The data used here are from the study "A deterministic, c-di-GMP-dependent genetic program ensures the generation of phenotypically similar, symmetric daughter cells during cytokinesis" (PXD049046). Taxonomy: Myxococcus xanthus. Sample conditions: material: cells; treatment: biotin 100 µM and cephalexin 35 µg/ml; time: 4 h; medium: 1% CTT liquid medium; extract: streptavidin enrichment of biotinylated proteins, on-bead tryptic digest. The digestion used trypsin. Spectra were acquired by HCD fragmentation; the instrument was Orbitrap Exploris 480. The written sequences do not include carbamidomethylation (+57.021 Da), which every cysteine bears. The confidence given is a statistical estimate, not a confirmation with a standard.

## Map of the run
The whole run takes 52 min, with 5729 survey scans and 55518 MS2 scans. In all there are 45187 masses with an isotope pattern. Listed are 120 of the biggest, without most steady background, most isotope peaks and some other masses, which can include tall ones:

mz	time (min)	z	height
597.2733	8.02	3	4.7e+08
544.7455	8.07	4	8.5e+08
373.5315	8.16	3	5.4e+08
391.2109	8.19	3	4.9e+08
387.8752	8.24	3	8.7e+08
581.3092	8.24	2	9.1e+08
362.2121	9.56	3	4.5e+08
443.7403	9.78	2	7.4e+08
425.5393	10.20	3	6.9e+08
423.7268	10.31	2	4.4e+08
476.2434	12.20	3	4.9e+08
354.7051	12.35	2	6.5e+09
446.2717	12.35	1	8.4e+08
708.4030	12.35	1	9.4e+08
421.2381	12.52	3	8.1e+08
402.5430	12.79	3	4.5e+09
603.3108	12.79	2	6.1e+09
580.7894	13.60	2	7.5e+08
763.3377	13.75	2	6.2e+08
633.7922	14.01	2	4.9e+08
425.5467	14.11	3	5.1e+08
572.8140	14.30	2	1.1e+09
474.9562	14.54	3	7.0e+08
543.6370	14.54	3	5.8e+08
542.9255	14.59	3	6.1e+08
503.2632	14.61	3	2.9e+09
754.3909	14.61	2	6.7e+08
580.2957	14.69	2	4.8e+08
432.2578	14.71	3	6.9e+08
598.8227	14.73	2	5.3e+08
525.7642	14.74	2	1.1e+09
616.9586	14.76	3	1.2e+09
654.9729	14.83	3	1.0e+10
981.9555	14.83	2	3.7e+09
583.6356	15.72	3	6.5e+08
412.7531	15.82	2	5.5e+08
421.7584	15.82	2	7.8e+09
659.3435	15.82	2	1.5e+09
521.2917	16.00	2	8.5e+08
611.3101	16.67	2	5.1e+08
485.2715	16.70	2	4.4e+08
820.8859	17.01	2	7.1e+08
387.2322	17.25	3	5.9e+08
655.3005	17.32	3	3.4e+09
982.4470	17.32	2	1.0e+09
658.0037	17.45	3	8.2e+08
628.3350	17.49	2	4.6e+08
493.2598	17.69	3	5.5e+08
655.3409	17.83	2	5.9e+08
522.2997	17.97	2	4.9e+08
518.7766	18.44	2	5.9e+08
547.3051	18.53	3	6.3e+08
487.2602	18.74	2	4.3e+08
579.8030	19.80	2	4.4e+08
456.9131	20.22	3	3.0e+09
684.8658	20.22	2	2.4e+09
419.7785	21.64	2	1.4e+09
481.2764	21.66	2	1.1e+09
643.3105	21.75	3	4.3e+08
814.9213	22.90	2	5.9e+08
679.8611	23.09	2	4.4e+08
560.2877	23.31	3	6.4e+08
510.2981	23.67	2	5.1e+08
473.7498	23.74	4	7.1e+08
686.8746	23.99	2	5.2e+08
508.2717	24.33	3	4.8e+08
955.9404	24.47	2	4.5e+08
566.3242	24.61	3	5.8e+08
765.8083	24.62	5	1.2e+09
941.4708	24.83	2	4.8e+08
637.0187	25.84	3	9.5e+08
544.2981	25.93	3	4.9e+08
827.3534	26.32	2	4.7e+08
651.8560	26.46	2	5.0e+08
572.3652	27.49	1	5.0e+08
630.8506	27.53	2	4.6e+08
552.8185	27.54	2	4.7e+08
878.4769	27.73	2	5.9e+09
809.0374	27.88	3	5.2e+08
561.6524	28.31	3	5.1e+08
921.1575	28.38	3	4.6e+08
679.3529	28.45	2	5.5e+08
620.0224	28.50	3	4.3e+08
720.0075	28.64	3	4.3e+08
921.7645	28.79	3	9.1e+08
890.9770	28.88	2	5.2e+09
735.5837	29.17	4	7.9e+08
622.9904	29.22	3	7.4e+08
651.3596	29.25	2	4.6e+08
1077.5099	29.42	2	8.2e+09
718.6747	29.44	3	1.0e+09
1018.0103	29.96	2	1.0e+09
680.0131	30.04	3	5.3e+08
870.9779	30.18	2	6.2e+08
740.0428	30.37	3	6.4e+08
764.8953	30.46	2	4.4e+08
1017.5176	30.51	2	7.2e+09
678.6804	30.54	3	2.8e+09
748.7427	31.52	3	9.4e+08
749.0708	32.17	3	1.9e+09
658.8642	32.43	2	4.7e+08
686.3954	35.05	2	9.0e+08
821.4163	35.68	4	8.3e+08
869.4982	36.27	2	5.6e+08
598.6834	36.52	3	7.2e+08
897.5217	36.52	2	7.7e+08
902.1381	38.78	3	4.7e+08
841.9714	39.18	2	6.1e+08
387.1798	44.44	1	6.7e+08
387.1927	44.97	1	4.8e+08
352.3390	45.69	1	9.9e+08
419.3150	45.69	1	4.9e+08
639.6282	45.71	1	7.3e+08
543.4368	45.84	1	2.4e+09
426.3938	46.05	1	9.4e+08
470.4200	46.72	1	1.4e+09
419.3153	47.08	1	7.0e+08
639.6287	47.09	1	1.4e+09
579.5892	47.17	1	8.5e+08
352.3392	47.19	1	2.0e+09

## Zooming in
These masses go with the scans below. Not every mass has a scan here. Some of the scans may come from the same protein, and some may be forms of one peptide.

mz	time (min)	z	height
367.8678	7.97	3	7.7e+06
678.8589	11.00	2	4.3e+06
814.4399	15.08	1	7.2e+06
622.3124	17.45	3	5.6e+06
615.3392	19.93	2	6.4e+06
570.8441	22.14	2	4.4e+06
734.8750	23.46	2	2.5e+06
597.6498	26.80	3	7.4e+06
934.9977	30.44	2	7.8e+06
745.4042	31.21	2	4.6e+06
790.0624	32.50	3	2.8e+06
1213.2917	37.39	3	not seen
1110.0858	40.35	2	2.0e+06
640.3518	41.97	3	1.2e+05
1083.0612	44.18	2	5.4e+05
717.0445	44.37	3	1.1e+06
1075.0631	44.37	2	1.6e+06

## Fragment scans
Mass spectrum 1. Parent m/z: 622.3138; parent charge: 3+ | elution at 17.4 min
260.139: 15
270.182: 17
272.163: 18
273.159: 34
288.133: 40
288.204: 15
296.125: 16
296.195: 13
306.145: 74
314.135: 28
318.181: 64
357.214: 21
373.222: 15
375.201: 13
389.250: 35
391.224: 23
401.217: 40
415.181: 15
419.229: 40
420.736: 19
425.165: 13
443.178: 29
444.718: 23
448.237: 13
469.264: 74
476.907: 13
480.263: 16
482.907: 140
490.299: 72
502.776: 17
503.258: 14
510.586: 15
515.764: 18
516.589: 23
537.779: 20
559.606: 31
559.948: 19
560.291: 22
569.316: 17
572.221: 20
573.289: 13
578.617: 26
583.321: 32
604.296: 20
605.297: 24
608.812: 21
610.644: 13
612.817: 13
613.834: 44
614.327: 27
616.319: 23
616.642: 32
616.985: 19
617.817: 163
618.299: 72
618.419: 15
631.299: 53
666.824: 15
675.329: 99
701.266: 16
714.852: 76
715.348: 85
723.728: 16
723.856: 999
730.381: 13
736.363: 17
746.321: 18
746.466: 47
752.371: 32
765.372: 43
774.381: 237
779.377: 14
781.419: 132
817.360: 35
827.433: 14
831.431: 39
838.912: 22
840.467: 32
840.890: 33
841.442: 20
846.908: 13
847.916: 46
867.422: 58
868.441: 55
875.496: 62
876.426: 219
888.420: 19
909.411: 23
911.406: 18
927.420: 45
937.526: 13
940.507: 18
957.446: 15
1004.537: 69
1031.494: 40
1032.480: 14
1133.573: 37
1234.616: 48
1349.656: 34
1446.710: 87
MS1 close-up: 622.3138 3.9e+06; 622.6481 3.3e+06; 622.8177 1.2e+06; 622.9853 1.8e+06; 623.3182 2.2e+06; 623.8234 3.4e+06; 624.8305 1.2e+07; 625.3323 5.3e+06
Sequence: IGFTPDTEEEQKTTLR
Est. probability: 0.99
Source protein: Lipoprotein (MXAN_7039, Q1CWS1)
Peak identities: 288.133 (internal GFT-H2O) | 288.204 (y(2)) | 296.125 (internal TPD-H2O) | 306.145 (internal GFT) | 314.135 (internal TPD) | 318.181 (b(3)) | 389.250 (y(3)) | 401.217 (b(4)-H2O) | 415.181 (internal TPDT) | 419.229 (b(4)) | 443.178 (internal PDTE) | 490.299 (y(4)) | 502.776 (y(8)++) | 516.589 (y(13)+++) | 572.221 (internal PDTEE) | 608.812 (y(10)-H2O++) | 616.642 (parent-NH3+++) | 617.817 (y(10)++) | 666.824 (y(11)-NH3++) | 675.329 (y(11)++) | 701.266 (internal PDTEEE) | 714.852 (y(12)-H2O++) | 715.348 (y(12)-NH3++) | 723.856 (y(12)++) | 765.372 (y(13)-H2O++) | 774.381 (y(13)++) | 838.912 (y(14)-H2O++) | 847.916 (y(14)++) | 867.422 (y(15)-H2O++) | 875.496 (y(7)) | 876.426 (y(15)++) | 1004.537 (y(8)) | 1133.573 (y(9)) | 1234.616 (y(10)) | 1349.656 (y(11)) | 1446.710 (y(12))

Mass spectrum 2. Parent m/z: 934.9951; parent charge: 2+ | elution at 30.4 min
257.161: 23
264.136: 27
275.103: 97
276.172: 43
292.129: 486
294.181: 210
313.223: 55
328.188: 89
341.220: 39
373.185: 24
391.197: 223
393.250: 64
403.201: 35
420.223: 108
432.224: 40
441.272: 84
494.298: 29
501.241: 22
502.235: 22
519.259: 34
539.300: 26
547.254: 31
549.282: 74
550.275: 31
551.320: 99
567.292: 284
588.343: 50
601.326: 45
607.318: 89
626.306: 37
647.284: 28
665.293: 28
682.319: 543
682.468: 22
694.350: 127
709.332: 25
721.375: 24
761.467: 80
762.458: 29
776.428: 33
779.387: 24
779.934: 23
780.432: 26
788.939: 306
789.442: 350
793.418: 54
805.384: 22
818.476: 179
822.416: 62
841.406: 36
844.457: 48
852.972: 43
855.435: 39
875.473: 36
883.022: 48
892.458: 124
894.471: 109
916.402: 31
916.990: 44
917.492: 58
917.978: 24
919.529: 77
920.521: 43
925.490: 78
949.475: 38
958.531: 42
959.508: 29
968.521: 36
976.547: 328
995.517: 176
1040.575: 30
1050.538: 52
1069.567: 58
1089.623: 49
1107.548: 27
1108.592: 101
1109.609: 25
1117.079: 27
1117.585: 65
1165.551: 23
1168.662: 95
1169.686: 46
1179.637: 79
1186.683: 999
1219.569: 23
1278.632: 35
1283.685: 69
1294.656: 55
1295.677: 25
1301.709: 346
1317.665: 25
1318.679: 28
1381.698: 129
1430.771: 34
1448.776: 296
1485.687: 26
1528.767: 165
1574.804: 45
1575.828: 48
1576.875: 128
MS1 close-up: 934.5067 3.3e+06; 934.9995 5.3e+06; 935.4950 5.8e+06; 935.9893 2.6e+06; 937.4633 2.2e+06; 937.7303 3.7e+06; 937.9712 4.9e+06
Sequence: YQKFDPIGTGPLGTVFK via the M+1 peak
Est. probability: 0.90
Source protein: Serine-threonine protein kinase (MXAN_1088, Q1DDC5)
Peak identities: 257.161 (internal QK) | 264.136 (a(2)) | 275.103 (b(2)-NH3) | 276.172 (y(2)-H2O) | 292.129 (b(2)) | 294.181 (y(2)) | 391.197 (internal KFD) | 393.250 (y(3)) | 403.201 (b(3)-NH3) | 420.223 (b(3)) | 494.298 (y(4)) | 519.259 (internal QKFD) | 539.300 (a(4)) | 549.282 (b(4)-H2O) | 551.320 (y(5)) | 567.292 (b(4)) | 665.293 (b(5)-NH3) | 682.319 (b(5)) | 779.934 (y(15)-H2O++) | 780.432 (y(15)-NH3++) | 788.939 (y(15)++) | 789.442 (y(15)++ isotope) | 818.476 (y(8)) | 844.457 (y(16)-NH3++) | 852.972 (y(16)++) | 892.458 (b(7)) | 919.529 (y(9)) | 925.490 (parent-H2O++) | 949.475 (b(8)) | 958.531 (y(10)-H2O) | 976.547 (y(10)) | 1050.538 (b(9)) | 1089.623 (y(11)) | 1107.548 (b(10)) | 1168.662 (y(12)-H2O) | 1186.683 (y(12)) | 1283.685 (y(13)-H2O) | 1301.709 (y(13)) | 1430.771 (y(14)-H2O) | 1448.776 (y(14)) | 1576.875 (y(15))

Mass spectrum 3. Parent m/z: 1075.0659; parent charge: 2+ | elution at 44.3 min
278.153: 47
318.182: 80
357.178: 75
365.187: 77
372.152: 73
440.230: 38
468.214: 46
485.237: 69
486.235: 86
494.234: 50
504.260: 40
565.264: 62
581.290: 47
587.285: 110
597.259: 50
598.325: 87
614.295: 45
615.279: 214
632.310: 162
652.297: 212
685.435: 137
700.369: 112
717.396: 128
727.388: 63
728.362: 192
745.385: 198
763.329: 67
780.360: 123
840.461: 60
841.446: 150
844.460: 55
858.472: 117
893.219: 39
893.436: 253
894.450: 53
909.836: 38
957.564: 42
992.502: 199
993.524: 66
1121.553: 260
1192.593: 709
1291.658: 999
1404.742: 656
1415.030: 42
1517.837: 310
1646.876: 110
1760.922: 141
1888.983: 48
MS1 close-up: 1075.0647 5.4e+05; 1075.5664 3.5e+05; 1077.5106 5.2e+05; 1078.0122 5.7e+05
Sequence: LFGANELIVAEVLQSAESMK
Est. probability: 0.99
Source protein: Methionine synthase (metH, Q1DAW7)
Peak identities: 278.153 (y(2)) | 318.182 (b(3)) | 357.178 (internal NEL) | 365.187 (y(3)) | 372.152 (internal GANE) | 486.235 (b(5)-NH3) | 494.234 (y(4)) | 565.264 (y(5)) | 614.295 (b(6)-H2O) | 615.279 (b(6)-NH3) | 632.310 (b(6)) | 652.297 (y(6)) | 717.396 (a(7)) | 727.388 (b(7)-H2O) | 728.362 (b(7)-NH3) | 745.385 (b(7)) | 763.329 (y(7)-NH3) | 780.360 (y(7)) | 840.461 (b(8)-H2O) | 841.446 (b(8)-NH3) | 858.472 (b(8)) | 893.436 (y(8)) | 992.502 (y(9)) | 1121.553 (y(10)) | 1192.593 (y(11)) | 1291.658 (y(12)) | 1404.742 (y(13)) | 1517.837 (y(14)) | 1646.876 (y(15)) | 1760.922 (y(16)) | 1888.983 (y(18))

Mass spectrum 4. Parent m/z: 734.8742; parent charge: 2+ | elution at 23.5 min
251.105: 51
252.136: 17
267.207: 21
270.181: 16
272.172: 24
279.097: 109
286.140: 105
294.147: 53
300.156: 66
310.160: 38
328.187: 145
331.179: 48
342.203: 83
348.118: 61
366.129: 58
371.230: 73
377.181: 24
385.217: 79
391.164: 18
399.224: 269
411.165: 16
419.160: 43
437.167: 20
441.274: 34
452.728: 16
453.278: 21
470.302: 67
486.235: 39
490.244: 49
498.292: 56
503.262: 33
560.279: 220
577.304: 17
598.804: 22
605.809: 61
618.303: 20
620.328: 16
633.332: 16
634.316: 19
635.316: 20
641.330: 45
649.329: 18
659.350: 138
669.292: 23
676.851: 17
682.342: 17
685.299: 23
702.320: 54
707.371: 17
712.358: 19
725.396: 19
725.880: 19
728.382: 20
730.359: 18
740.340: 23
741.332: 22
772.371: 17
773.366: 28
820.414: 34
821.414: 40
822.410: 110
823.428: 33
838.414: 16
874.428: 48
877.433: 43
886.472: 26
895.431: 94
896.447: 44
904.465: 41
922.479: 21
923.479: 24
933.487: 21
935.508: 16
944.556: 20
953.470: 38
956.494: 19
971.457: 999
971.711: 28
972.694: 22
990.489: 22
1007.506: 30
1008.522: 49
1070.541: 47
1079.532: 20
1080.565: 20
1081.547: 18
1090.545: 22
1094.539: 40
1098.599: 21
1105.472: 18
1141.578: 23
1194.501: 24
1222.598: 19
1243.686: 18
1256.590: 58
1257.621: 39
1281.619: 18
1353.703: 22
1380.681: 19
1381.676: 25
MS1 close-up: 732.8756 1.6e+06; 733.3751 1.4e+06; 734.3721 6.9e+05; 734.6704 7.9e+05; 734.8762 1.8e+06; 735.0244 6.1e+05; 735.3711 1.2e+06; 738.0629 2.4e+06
Sequence: VLDAVPTAPDWER
Est. probability: 0.99
Source protein: Methionine synthase (metH, Q1DAW7)
Peak identities: 286.140 (internal DAV) | 300.156 (internal LDA) | 328.187 (b(3)) | 371.230 (a(4)) | 399.224 (b(4)) | 486.235 (y(8)++) | 490.244 (y(3)) | 498.292 (b(5)) | 685.299 (y(5)-NH3) | 702.320 (y(5)) | 725.880 (parent-H2O++) | 773.366 (y(6)) | 971.457 (y(8)) | 1070.541 (y(9)) | 1141.578 (y(10)) | 1256.590 (y(11))

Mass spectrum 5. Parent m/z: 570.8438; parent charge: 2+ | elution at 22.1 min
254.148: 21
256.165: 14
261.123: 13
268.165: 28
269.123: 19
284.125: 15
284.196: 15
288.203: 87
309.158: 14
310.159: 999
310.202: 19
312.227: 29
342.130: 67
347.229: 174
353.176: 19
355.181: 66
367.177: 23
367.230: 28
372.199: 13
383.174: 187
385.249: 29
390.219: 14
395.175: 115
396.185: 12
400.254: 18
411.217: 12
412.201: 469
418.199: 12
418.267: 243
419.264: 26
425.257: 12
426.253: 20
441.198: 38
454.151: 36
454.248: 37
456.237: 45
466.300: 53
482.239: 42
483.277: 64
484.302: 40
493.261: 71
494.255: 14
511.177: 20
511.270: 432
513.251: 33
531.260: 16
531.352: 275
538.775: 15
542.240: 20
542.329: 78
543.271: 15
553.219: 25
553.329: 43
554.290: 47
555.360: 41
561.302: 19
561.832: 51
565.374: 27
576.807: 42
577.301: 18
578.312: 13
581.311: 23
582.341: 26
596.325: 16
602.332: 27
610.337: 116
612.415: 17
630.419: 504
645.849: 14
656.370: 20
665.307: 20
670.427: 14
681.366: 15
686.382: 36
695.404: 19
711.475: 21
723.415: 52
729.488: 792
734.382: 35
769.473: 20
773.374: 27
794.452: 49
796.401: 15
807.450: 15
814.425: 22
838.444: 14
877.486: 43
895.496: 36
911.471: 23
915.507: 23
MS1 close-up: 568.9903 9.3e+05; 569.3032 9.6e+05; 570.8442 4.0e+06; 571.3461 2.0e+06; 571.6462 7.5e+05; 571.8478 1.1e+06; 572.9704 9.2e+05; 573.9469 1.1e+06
Sequence: GK[+226.0776]VVLATVK
Est. probability: 0.90
Source protein: Methionine synthase (metH, Q1DAW7)
Peak identities: 284.196 (internal VLA) | 312.227 (internal VVL) | 347.229 (y(3)) | 395.175 (b(2)-NH3) | 400.254 (y(4)-H2O) | 412.201 (b(2)) | 418.267 (y(4)) | 426.253 (internal K[+226.0776]V-CO) | 454.248 (internal K[+226.0776]V) | 483.277 (a(3)) | 493.261 (b(3)-H2O) | 511.270 (b(3)) | 531.352 (y(5)) | 542.329 (y(8)++) | 582.341 (a(4)) | 610.337 (b(4)) | 630.419 (y(6)) | 711.475 (y(7)-H2O) | 723.415 (b(5)) | 729.488 (y(7)) | 794.452 (b(6))

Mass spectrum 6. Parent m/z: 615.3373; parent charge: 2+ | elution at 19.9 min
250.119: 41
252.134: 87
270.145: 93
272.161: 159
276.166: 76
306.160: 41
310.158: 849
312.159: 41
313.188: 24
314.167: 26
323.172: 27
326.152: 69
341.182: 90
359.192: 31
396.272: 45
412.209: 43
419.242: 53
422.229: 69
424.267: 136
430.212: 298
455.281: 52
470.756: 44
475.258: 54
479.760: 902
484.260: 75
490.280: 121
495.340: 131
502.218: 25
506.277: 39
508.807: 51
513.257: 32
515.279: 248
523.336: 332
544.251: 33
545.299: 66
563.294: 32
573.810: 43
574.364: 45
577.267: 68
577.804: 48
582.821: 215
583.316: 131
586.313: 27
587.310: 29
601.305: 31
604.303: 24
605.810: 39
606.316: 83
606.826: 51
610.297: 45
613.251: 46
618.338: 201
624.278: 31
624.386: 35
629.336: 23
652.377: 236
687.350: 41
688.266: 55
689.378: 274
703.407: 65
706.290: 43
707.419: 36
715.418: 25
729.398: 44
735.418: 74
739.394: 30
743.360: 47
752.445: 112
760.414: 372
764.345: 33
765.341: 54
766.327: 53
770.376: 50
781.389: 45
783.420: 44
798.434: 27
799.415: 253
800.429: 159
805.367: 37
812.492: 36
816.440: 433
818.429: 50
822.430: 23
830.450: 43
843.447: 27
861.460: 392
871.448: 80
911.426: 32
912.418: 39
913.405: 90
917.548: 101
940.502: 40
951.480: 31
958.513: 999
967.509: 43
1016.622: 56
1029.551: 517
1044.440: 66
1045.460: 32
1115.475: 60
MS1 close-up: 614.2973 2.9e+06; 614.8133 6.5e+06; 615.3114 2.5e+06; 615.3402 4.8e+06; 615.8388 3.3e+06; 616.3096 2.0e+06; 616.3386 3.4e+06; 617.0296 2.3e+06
Sequence: TVAPTAAQALMR
Est. probability: 0.99
Source protein: Lipoprotein (MXAN_7039, Q1CWS1)
Peak identities: 252.134 (internal APT-H2O) | 270.145 (internal APT) | 272.161 (b(3)) | 306.160 (y(2)) | 313.188 (internal QAL) | 341.182 (internal APTA) | 419.242 (y(3)) | 422.229 (y(8)-H2O++) | 470.756 (y(9)-H2O++) | 479.760 (y(9)++) | 490.280 (y(4)) | 506.277 (y(10)-H2O++) | 515.279 (y(10)++) | 606.826 (parent-NH3++) | 618.338 (y(5)) | 689.378 (y(6)) | 760.414 (y(7)) | 843.447 (y(8)-H2O) | 861.460 (y(8)) | 940.502 (y(9)-H2O) | 958.513 (y(9)) | 1029.551 (y(10))

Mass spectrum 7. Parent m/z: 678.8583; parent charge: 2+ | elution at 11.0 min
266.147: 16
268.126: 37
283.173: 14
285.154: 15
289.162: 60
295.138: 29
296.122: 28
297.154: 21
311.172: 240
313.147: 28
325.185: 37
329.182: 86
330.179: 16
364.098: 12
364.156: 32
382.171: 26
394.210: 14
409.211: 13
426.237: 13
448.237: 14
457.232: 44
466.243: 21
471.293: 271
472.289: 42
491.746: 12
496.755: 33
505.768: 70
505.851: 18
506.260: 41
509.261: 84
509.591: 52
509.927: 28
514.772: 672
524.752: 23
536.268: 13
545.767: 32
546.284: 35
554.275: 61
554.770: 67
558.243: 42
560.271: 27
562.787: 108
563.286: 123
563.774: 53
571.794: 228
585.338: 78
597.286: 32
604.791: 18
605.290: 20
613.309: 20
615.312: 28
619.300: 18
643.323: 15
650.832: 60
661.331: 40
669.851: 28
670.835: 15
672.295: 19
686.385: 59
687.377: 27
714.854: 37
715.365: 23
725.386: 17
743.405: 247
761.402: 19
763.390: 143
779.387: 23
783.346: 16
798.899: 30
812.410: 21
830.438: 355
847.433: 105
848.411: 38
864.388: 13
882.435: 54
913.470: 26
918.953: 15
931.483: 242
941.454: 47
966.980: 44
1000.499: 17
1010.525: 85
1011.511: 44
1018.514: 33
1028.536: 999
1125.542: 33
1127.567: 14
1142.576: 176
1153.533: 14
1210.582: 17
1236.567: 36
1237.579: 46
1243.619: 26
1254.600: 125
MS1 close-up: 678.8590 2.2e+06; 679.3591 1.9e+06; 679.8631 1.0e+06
Sequence: LTNPTSGTNPQVK
Est. probability: 0.99
Source protein: Lipoprotein (MXAN_7039, Q1CWS1)
Peak identities: 311.172 (b(3)-H2O) | 325.185 (internal PQV) | 329.182 (b(3)) | 409.211 (b(4)-NH3) | 426.237 (b(4)) | 466.243 (y(9)++) | 471.293 (y(4)) | 505.768 (y(10)-H2O++) | 506.260 (y(10)-NH3++) | 514.772 (y(10)++) | 562.787 (y(11)-H2O++) | 563.286 (y(11)-NH3++) | 571.794 (y(11)++) | 585.338 (y(5)) | 597.286 (b(6)-NH3) | 613.309 (y(12)-H2O++) | 669.851 (parent-H2O++) | 686.385 (y(6)) | 725.386 (y(7)-H2O) | 743.405 (y(7)) | 830.438 (y(8)) | 913.470 (y(9)-H2O) | 931.483 (y(9)) | 1010.525 (y(10)-H2O) | 1011.511 (y(10)-NH3) | 1028.536 (y(10)) | 1125.542 (y(11)-NH3) | 1142.576 (y(11)) | 1243.619 (y(12))

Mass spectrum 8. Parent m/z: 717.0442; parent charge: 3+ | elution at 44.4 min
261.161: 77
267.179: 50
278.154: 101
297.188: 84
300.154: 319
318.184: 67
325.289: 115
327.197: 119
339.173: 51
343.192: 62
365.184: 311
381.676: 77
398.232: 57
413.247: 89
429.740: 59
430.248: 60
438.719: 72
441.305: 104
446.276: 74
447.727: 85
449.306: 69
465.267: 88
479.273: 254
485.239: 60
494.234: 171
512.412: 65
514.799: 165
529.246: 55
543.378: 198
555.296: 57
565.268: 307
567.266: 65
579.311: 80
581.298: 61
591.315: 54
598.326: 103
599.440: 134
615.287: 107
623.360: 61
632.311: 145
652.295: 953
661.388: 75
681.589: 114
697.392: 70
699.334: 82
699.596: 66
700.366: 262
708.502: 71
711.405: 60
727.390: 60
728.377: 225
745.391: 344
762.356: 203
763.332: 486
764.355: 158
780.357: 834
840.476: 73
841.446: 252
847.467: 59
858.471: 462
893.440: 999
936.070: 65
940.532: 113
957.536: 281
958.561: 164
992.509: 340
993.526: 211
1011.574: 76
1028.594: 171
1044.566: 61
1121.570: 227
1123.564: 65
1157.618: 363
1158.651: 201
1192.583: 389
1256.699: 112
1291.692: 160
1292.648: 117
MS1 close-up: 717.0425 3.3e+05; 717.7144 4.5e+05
The same neutral mass as scan 3, at another charge and at about the same time. Recurring here: that scan's y(4), y(5), y(6), y(7), y(8), y(9), y(10) and y(11).
Sequence: LFGANELIVAEVLQSAESMK
Est. probability: 0.99
Source protein: Methionine synthase (metH, Q1DAW7)
Peak identities: 261.161 (b(2)) | 278.154 (y(2)) | 300.154 (internal VAE) | 318.184 (b(3)) | 365.184 (y(3)) | 381.676 (y(7)-H2O++) | 494.234 (y(4)) | 565.268 (y(5)) | 615.287 (b(6)-NH3) | 632.311 (b(6)) | 652.295 (y(6)) | 727.390 (b(7)-H2O) | 745.391 (b(7)) | 762.356 (y(7)-H2O) | 763.332 (y(7)-NH3) | 780.357 (y(7)) | 840.476 (b(8)-H2O) | 841.446 (b(8)-NH3) | 858.471 (b(8)) | 893.440 (y(8)) | 940.532 (b(9)-NH3) | 957.536 (b(9)) | 992.509 (y(9)) | 1028.594 (b(10)) | 1121.570 (y(10)) | 1157.618 (b(11)) | 1192.583 (y(11)) | 1256.699 (b(12))

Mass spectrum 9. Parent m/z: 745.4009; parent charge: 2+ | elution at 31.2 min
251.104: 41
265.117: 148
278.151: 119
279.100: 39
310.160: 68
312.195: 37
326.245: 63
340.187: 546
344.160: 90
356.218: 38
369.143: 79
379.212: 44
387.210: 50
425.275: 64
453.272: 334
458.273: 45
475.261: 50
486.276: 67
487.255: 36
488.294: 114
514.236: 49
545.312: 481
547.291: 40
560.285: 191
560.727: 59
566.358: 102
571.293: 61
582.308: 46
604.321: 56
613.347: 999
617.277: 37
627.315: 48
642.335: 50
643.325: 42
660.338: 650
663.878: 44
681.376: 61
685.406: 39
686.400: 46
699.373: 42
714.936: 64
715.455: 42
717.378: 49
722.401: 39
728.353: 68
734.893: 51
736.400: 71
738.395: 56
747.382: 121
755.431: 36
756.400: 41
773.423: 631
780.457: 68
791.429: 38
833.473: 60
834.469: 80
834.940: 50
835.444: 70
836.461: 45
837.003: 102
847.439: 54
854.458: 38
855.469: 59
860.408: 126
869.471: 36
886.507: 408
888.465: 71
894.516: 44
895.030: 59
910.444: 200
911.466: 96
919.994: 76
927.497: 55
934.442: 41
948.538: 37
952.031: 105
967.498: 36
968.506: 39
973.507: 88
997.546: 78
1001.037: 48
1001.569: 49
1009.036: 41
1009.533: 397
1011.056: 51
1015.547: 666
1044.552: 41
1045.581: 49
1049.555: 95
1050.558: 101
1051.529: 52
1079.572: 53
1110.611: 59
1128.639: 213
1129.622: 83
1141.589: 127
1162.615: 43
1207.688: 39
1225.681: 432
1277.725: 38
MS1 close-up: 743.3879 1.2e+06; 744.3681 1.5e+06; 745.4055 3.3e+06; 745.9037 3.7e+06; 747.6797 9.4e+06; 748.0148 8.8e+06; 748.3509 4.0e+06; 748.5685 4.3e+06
Sequence: YTPLEIIN[+0.9840]GPLMK
Est. probability: 0.99
Source protein: Methionine synthase (metH, Q1DAW7)
Peak identities: 265.117 (b(2)) | 278.151 (y(2)) | 312.195 (internal TPL) | 340.187 (internal PLE) | 344.160 (b(3)-H2O) | 356.218 (internal LEI) | 387.210 (y(7)++) | 453.272 (internal PLEI) | 475.261 (b(4)) | 488.294 (y(4)) | 545.312 (y(5)) | 566.358 (internal PLEII) | 613.347 (y(11)++) | 660.338 (y(6)) | 663.878 (y(12)++) | 699.373 (b(6)-H2O) | 717.378 (b(6)) | 736.400 (parent-H2O++) | 756.400 (y(7)-NH3) | 773.423 (y(7)) | 869.471 (y(8)-NH3) | 886.507 (y(8)) | 927.497 (b(8)-H2O) | 997.546 (y(9)-H2O) | 1015.547 (y(9)) | 1110.611 (y(10)-H2O) | 1128.639 (y(10)) | 1207.688 (y(11)-H2O) | 1225.681 (y(11))

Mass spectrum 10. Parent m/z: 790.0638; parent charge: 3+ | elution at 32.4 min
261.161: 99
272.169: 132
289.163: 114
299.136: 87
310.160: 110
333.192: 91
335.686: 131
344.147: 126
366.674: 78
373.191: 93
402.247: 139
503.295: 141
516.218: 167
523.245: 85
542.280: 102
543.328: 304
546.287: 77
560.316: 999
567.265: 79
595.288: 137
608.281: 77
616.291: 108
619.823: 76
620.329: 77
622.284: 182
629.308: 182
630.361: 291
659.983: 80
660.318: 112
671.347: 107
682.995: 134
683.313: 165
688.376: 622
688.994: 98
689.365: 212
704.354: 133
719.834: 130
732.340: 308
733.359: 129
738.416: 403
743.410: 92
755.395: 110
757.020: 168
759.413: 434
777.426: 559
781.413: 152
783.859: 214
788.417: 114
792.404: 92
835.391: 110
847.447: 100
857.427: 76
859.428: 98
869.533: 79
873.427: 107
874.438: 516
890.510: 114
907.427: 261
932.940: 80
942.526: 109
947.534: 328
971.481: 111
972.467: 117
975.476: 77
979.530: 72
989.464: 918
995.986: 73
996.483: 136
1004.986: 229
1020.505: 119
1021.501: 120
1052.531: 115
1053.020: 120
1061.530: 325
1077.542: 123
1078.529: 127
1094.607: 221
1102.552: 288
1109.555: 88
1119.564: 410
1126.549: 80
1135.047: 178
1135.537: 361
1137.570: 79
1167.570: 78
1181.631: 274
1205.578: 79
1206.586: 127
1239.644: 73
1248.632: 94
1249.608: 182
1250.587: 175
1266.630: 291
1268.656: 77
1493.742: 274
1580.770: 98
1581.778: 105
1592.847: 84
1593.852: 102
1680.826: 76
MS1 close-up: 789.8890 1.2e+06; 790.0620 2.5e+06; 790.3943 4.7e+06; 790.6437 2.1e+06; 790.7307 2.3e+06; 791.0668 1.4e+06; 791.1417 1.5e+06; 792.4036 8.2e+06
Sequence: VFIGAYHSPFFLDDAQGTLNR
Est. probability: 0.99
Source protein: Lipoprotein (MXAN_7039, Q1CWS1)
Peak identities: 261.161 (internal FI) | 289.163 (y(2)) | 335.686 (y(6)-H2O++) | 344.147 (internal LDD) | 402.247 (y(3)) | 503.295 (y(4)) | 560.316 (y(5)) | 671.347 (y(6)-NH3) | 688.376 (y(6)) | 759.413 (y(7)) | 788.417 (b(7)) | 857.427 (b(8)-H2O) | 859.428 (y(15)++) | 874.438 (y(8)) | 975.476 (b(18)-NH3++) | 989.464 (y(9)) | 995.986 (y(18)-H2O++) | 996.483 (y(18)-NH3++) | 1004.986 (y(18)++) | 1052.531 (y(19)-H2O++) | 1053.020 (y(19)-NH3++) | 1061.530 (y(19)++) | 1102.552 (y(10)) | 1119.564 (b(10)) | 1126.549 (y(20)-NH3++) | 1135.047 (y(20)++) | 1248.632 (b(11)-H2O) | 1249.608 (y(11)) | 1266.630 (b(11)) | 1493.742 (y(13)) | 1580.770 (y(14)) | 1581.778 (y(14) isotope) | 1680.826 (b(15))
Likely also present: HVTGEAHPPDYPHQPSNISFGIFSPLTGR/4 at m/z 790.39, with 333.192 (y(3)) | 543.328 (y(5)) | 595.288 (b(6)) | 630.361 (y(6)) | 732.340 (b(7)) | 777.426 (y(7)) | 890.510 (y(8)) | 947.534 (y(9)) | 1094.607 (y(10)) | 1181.631 (y(11)) | 1592.847 (y(15))

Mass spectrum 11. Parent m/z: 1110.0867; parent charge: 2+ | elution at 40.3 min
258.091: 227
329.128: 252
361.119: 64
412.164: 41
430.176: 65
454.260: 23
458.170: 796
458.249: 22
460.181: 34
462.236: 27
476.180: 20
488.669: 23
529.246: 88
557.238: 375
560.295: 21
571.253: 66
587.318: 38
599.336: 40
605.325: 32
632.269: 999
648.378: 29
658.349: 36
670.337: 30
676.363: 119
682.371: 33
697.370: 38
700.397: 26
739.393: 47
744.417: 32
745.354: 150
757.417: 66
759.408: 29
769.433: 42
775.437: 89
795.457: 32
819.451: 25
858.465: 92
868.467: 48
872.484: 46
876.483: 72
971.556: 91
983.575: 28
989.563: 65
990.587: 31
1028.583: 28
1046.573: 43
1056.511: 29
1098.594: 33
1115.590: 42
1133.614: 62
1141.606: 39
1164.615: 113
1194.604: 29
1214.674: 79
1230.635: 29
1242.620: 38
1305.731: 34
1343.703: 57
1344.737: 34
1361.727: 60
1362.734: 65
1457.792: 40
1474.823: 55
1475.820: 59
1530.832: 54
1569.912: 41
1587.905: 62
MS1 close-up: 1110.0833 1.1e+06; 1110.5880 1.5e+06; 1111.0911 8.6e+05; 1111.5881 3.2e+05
Sequence: AVLTSGFVTLGSVELLPCAEVG
Est. probability: 0.90
Source protein: Lipoprotein (MXAN_6978, Q1CWY1)
Peak identities: 258.091 (internal PC) | 329.128 (internal PCA) | 361.119 (internal CAE) | 454.260 (b(5)-H2O) | 458.170 (internal PCAE) | 557.238 (internal PCAEV) | 632.269 (y(6)) | 658.349 (b(7)-H2O) | 676.363 (b(7)) | 745.354 (y(7)) | 757.417 (b(8)-H2O) | 775.437 (b(8)) | 858.465 (b(9)-H2O) | 876.483 (b(9)) | 971.556 (b(10)-H2O) | 989.563 (b(10)) | 1028.583 (b(11)-H2O) | 1046.573 (b(11)) | 1115.590 (b(12)-H2O) | 1133.614 (b(12)) | 1214.674 (b(13)-H2O) | 1343.703 (y(13)) | 1361.727 (b(14)) | 1362.734 (b(14) isotope) | 1474.823 (b(15)) | 1475.820 (b(15) isotope) | 1569.912 (b(16)-H2O) | 1587.905 (b(16))

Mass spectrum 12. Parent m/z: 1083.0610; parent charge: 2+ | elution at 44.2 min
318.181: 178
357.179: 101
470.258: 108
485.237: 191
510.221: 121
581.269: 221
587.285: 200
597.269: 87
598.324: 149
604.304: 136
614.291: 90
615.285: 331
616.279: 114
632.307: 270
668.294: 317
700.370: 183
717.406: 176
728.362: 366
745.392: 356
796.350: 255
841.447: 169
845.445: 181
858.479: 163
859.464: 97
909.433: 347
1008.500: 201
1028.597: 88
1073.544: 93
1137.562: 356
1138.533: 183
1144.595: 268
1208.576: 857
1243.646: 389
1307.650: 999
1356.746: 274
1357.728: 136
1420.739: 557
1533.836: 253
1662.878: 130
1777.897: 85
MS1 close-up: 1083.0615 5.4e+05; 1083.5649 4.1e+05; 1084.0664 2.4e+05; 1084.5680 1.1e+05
Relative to scan 3, the neutral mass is about 15.99 Da heavier. Recurring here: scan 3's b(3), b(6), b(7) and b(8). Shifted by that mass: that scan's y(4) to 510.221, y(6) to 668.294, y(7) to 796.350, y(8) to 909.433, y(9) to 1008.500.
Sequence: LFGANELIVAEVLQSAESM[+15.9949]K
Est. probability: 0.99
Source protein: Methionine synthase (metH, Q1DAW7)
Peak identities: 318.181 (b(3)) | 357.179 (internal NEL) | 510.221 (y(4)) | 581.269 (y(5)) | 614.291 (b(6)-H2O) | 615.285 (b(6)-NH3) | 632.307 (b(6)) | 668.294 (y(6)) | 728.362 (b(7)-NH3) | 745.392 (b(7)) | 796.350 (y(7)) | 841.447 (b(8)-NH3) | 858.479 (b(8)) | 909.433 (y(8)) | 1008.500 (y(9)) | 1028.597 (b(10)) | 1073.544 (y(10)-CH4SO) | 1137.562 (y(10)) | 1144.595 (y(11)-CH4SO) | 1208.576 (y(11)) | 1307.650 (y(12)) | 1356.746 (y(13)-CH4SO) | 1420.739 (y(13)) | 1533.836 (y(14)) | 1662.878 (y(15))

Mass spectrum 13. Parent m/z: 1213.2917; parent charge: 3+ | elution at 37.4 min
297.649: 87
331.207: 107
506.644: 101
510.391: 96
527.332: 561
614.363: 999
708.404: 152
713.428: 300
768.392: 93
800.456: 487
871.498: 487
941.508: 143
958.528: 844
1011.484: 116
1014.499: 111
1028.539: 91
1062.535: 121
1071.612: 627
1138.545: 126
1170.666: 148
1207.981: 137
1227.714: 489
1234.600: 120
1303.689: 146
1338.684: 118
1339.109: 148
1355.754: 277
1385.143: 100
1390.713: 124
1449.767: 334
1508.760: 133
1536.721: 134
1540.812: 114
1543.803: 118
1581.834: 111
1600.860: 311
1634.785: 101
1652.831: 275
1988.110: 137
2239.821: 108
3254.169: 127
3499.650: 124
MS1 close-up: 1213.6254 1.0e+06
Sequence: LAAAGAGTLNTSQFSYVGQSLGGMQGVLSASVSPVVGR
Est. probability: 0.90
Source protein: Lipoprotein (MXAN_7039, Q1CWS1)
Peak identities: 331.207 (y(3)) | 527.332 (y(5)) | 614.363 (y(6)) | 708.404 (b(9)-H2O) | 713.428 (y(7)) | 800.456 (y(8)) | 871.498 (y(9)) | 941.508 (b(11)) | 958.528 (y(10)) | 1028.539 (b(12)) | 1071.612 (y(11)) | 1170.666 (y(12)) | 1227.714 (y(13)) | 1303.689 (b(14)) | 1355.754 (y(14)) | 1390.713 (b(15)) | 1536.721 (b(16)-NH3) | 1543.803 (y(16)) | 1600.860 (y(17)) | 1634.785 (b(17)-H2O) | 1652.831 (b(17))

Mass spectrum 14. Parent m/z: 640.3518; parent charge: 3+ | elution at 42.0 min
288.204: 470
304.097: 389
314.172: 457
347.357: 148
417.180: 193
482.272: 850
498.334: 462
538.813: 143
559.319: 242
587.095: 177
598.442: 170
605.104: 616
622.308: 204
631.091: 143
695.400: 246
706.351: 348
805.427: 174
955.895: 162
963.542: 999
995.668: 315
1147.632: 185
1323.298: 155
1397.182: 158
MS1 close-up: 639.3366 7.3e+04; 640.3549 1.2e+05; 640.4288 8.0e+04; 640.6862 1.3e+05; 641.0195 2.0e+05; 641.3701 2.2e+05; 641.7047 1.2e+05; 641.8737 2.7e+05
Sequence: GMDLLLEALPAALHADIR
Est. probability: 0.90
Source protein: Glycogen synthase (glgA, Q1DCS0)
Peak identities: 288.204 (y(2)) | 304.097 (b(3)) | 314.172 (internal LEA) | 417.180 (b(4)) | 482.272 (y(9)++) | 538.813 (y(10)++) | 695.400 (y(13)++) | 963.542 (y(9))

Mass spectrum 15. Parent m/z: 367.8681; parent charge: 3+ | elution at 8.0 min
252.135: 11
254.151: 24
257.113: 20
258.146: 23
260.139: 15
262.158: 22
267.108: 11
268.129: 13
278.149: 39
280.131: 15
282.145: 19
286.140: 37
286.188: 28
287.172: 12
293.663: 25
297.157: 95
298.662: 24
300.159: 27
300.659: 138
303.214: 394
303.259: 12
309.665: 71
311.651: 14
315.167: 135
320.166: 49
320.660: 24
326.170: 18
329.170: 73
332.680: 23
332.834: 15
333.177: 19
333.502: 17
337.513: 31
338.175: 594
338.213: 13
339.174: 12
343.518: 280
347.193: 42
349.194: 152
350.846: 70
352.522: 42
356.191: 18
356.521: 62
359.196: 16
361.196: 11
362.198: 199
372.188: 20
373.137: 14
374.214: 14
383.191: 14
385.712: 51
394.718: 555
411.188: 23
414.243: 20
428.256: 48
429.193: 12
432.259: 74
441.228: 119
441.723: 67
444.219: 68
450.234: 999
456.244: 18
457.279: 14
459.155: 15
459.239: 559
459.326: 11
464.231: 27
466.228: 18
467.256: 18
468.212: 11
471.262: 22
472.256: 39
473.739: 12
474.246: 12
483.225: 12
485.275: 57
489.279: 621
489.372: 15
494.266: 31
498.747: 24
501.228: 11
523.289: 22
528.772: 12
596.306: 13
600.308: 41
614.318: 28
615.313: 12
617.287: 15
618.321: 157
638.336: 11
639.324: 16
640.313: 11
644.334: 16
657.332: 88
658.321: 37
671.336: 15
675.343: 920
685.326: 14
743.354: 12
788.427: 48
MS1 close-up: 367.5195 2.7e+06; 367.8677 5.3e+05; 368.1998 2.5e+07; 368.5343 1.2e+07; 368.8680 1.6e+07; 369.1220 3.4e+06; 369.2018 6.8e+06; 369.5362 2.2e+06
Sequence: not identified

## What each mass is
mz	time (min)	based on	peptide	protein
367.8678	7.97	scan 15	unassigned	-
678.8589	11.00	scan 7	LTNPTSGTNPQVK	Lipoprotein (Q1CWS1)
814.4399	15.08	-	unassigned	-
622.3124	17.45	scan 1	IGFTPDTEEEQKTTLR	Lipoprotein (Q1CWS1)
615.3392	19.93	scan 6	TVAPTAAQALMR	Lipoprotein (Q1CWS1)
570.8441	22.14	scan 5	GK[+226.0776]VVLATVK	metH
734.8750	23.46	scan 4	VLDAVPTAPDWER	metH
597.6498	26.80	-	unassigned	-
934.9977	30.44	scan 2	YQKFDPIGTGPLGTVFK via the M+1 peak	Serine-threonine protein kinase (Q1DDC5)
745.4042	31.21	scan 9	YTPLEIIN[+0.9840]GPLMK	metH
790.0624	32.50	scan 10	VFIGAYHSPFFLDDAQGTLNR	Lipoprotein (Q1CWS1)
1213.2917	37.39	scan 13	LAAAGAGTLNTSQFSYVGQSLGGMQGVLSASVSPVVGR	Lipoprotein (Q1CWS1)
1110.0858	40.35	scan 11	AVLTSGFVTLGSVELLPCAEVG	Lipoprotein (Q1CWY1)
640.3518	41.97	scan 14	GMDLLLEALPAALHADIR	glgA
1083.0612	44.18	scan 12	LFGANELIVAEVLQSAESM[+15.9949]K	metH
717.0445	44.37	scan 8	LFGANELIVAEVLQSAESMK	metH
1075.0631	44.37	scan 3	LFGANELIVAEVLQSAESMK	metH

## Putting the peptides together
- Scans 1, 6, 7, 10 and 13: 5 peptides of Lipoprotein (MXAN_7039, Q1CWS1). These scans cover residues 366-381, 385-397, 448-459, 566-586 and 801-838 of its 1015 residues.
- Scans 3, 4, 5, 8, 9 and 12: 4 peptides of Methionine synthase (metH, Q1DAW7). These scans cover residues 650-662, 670-689, 708-716 and 876-888 of its 1152 residues.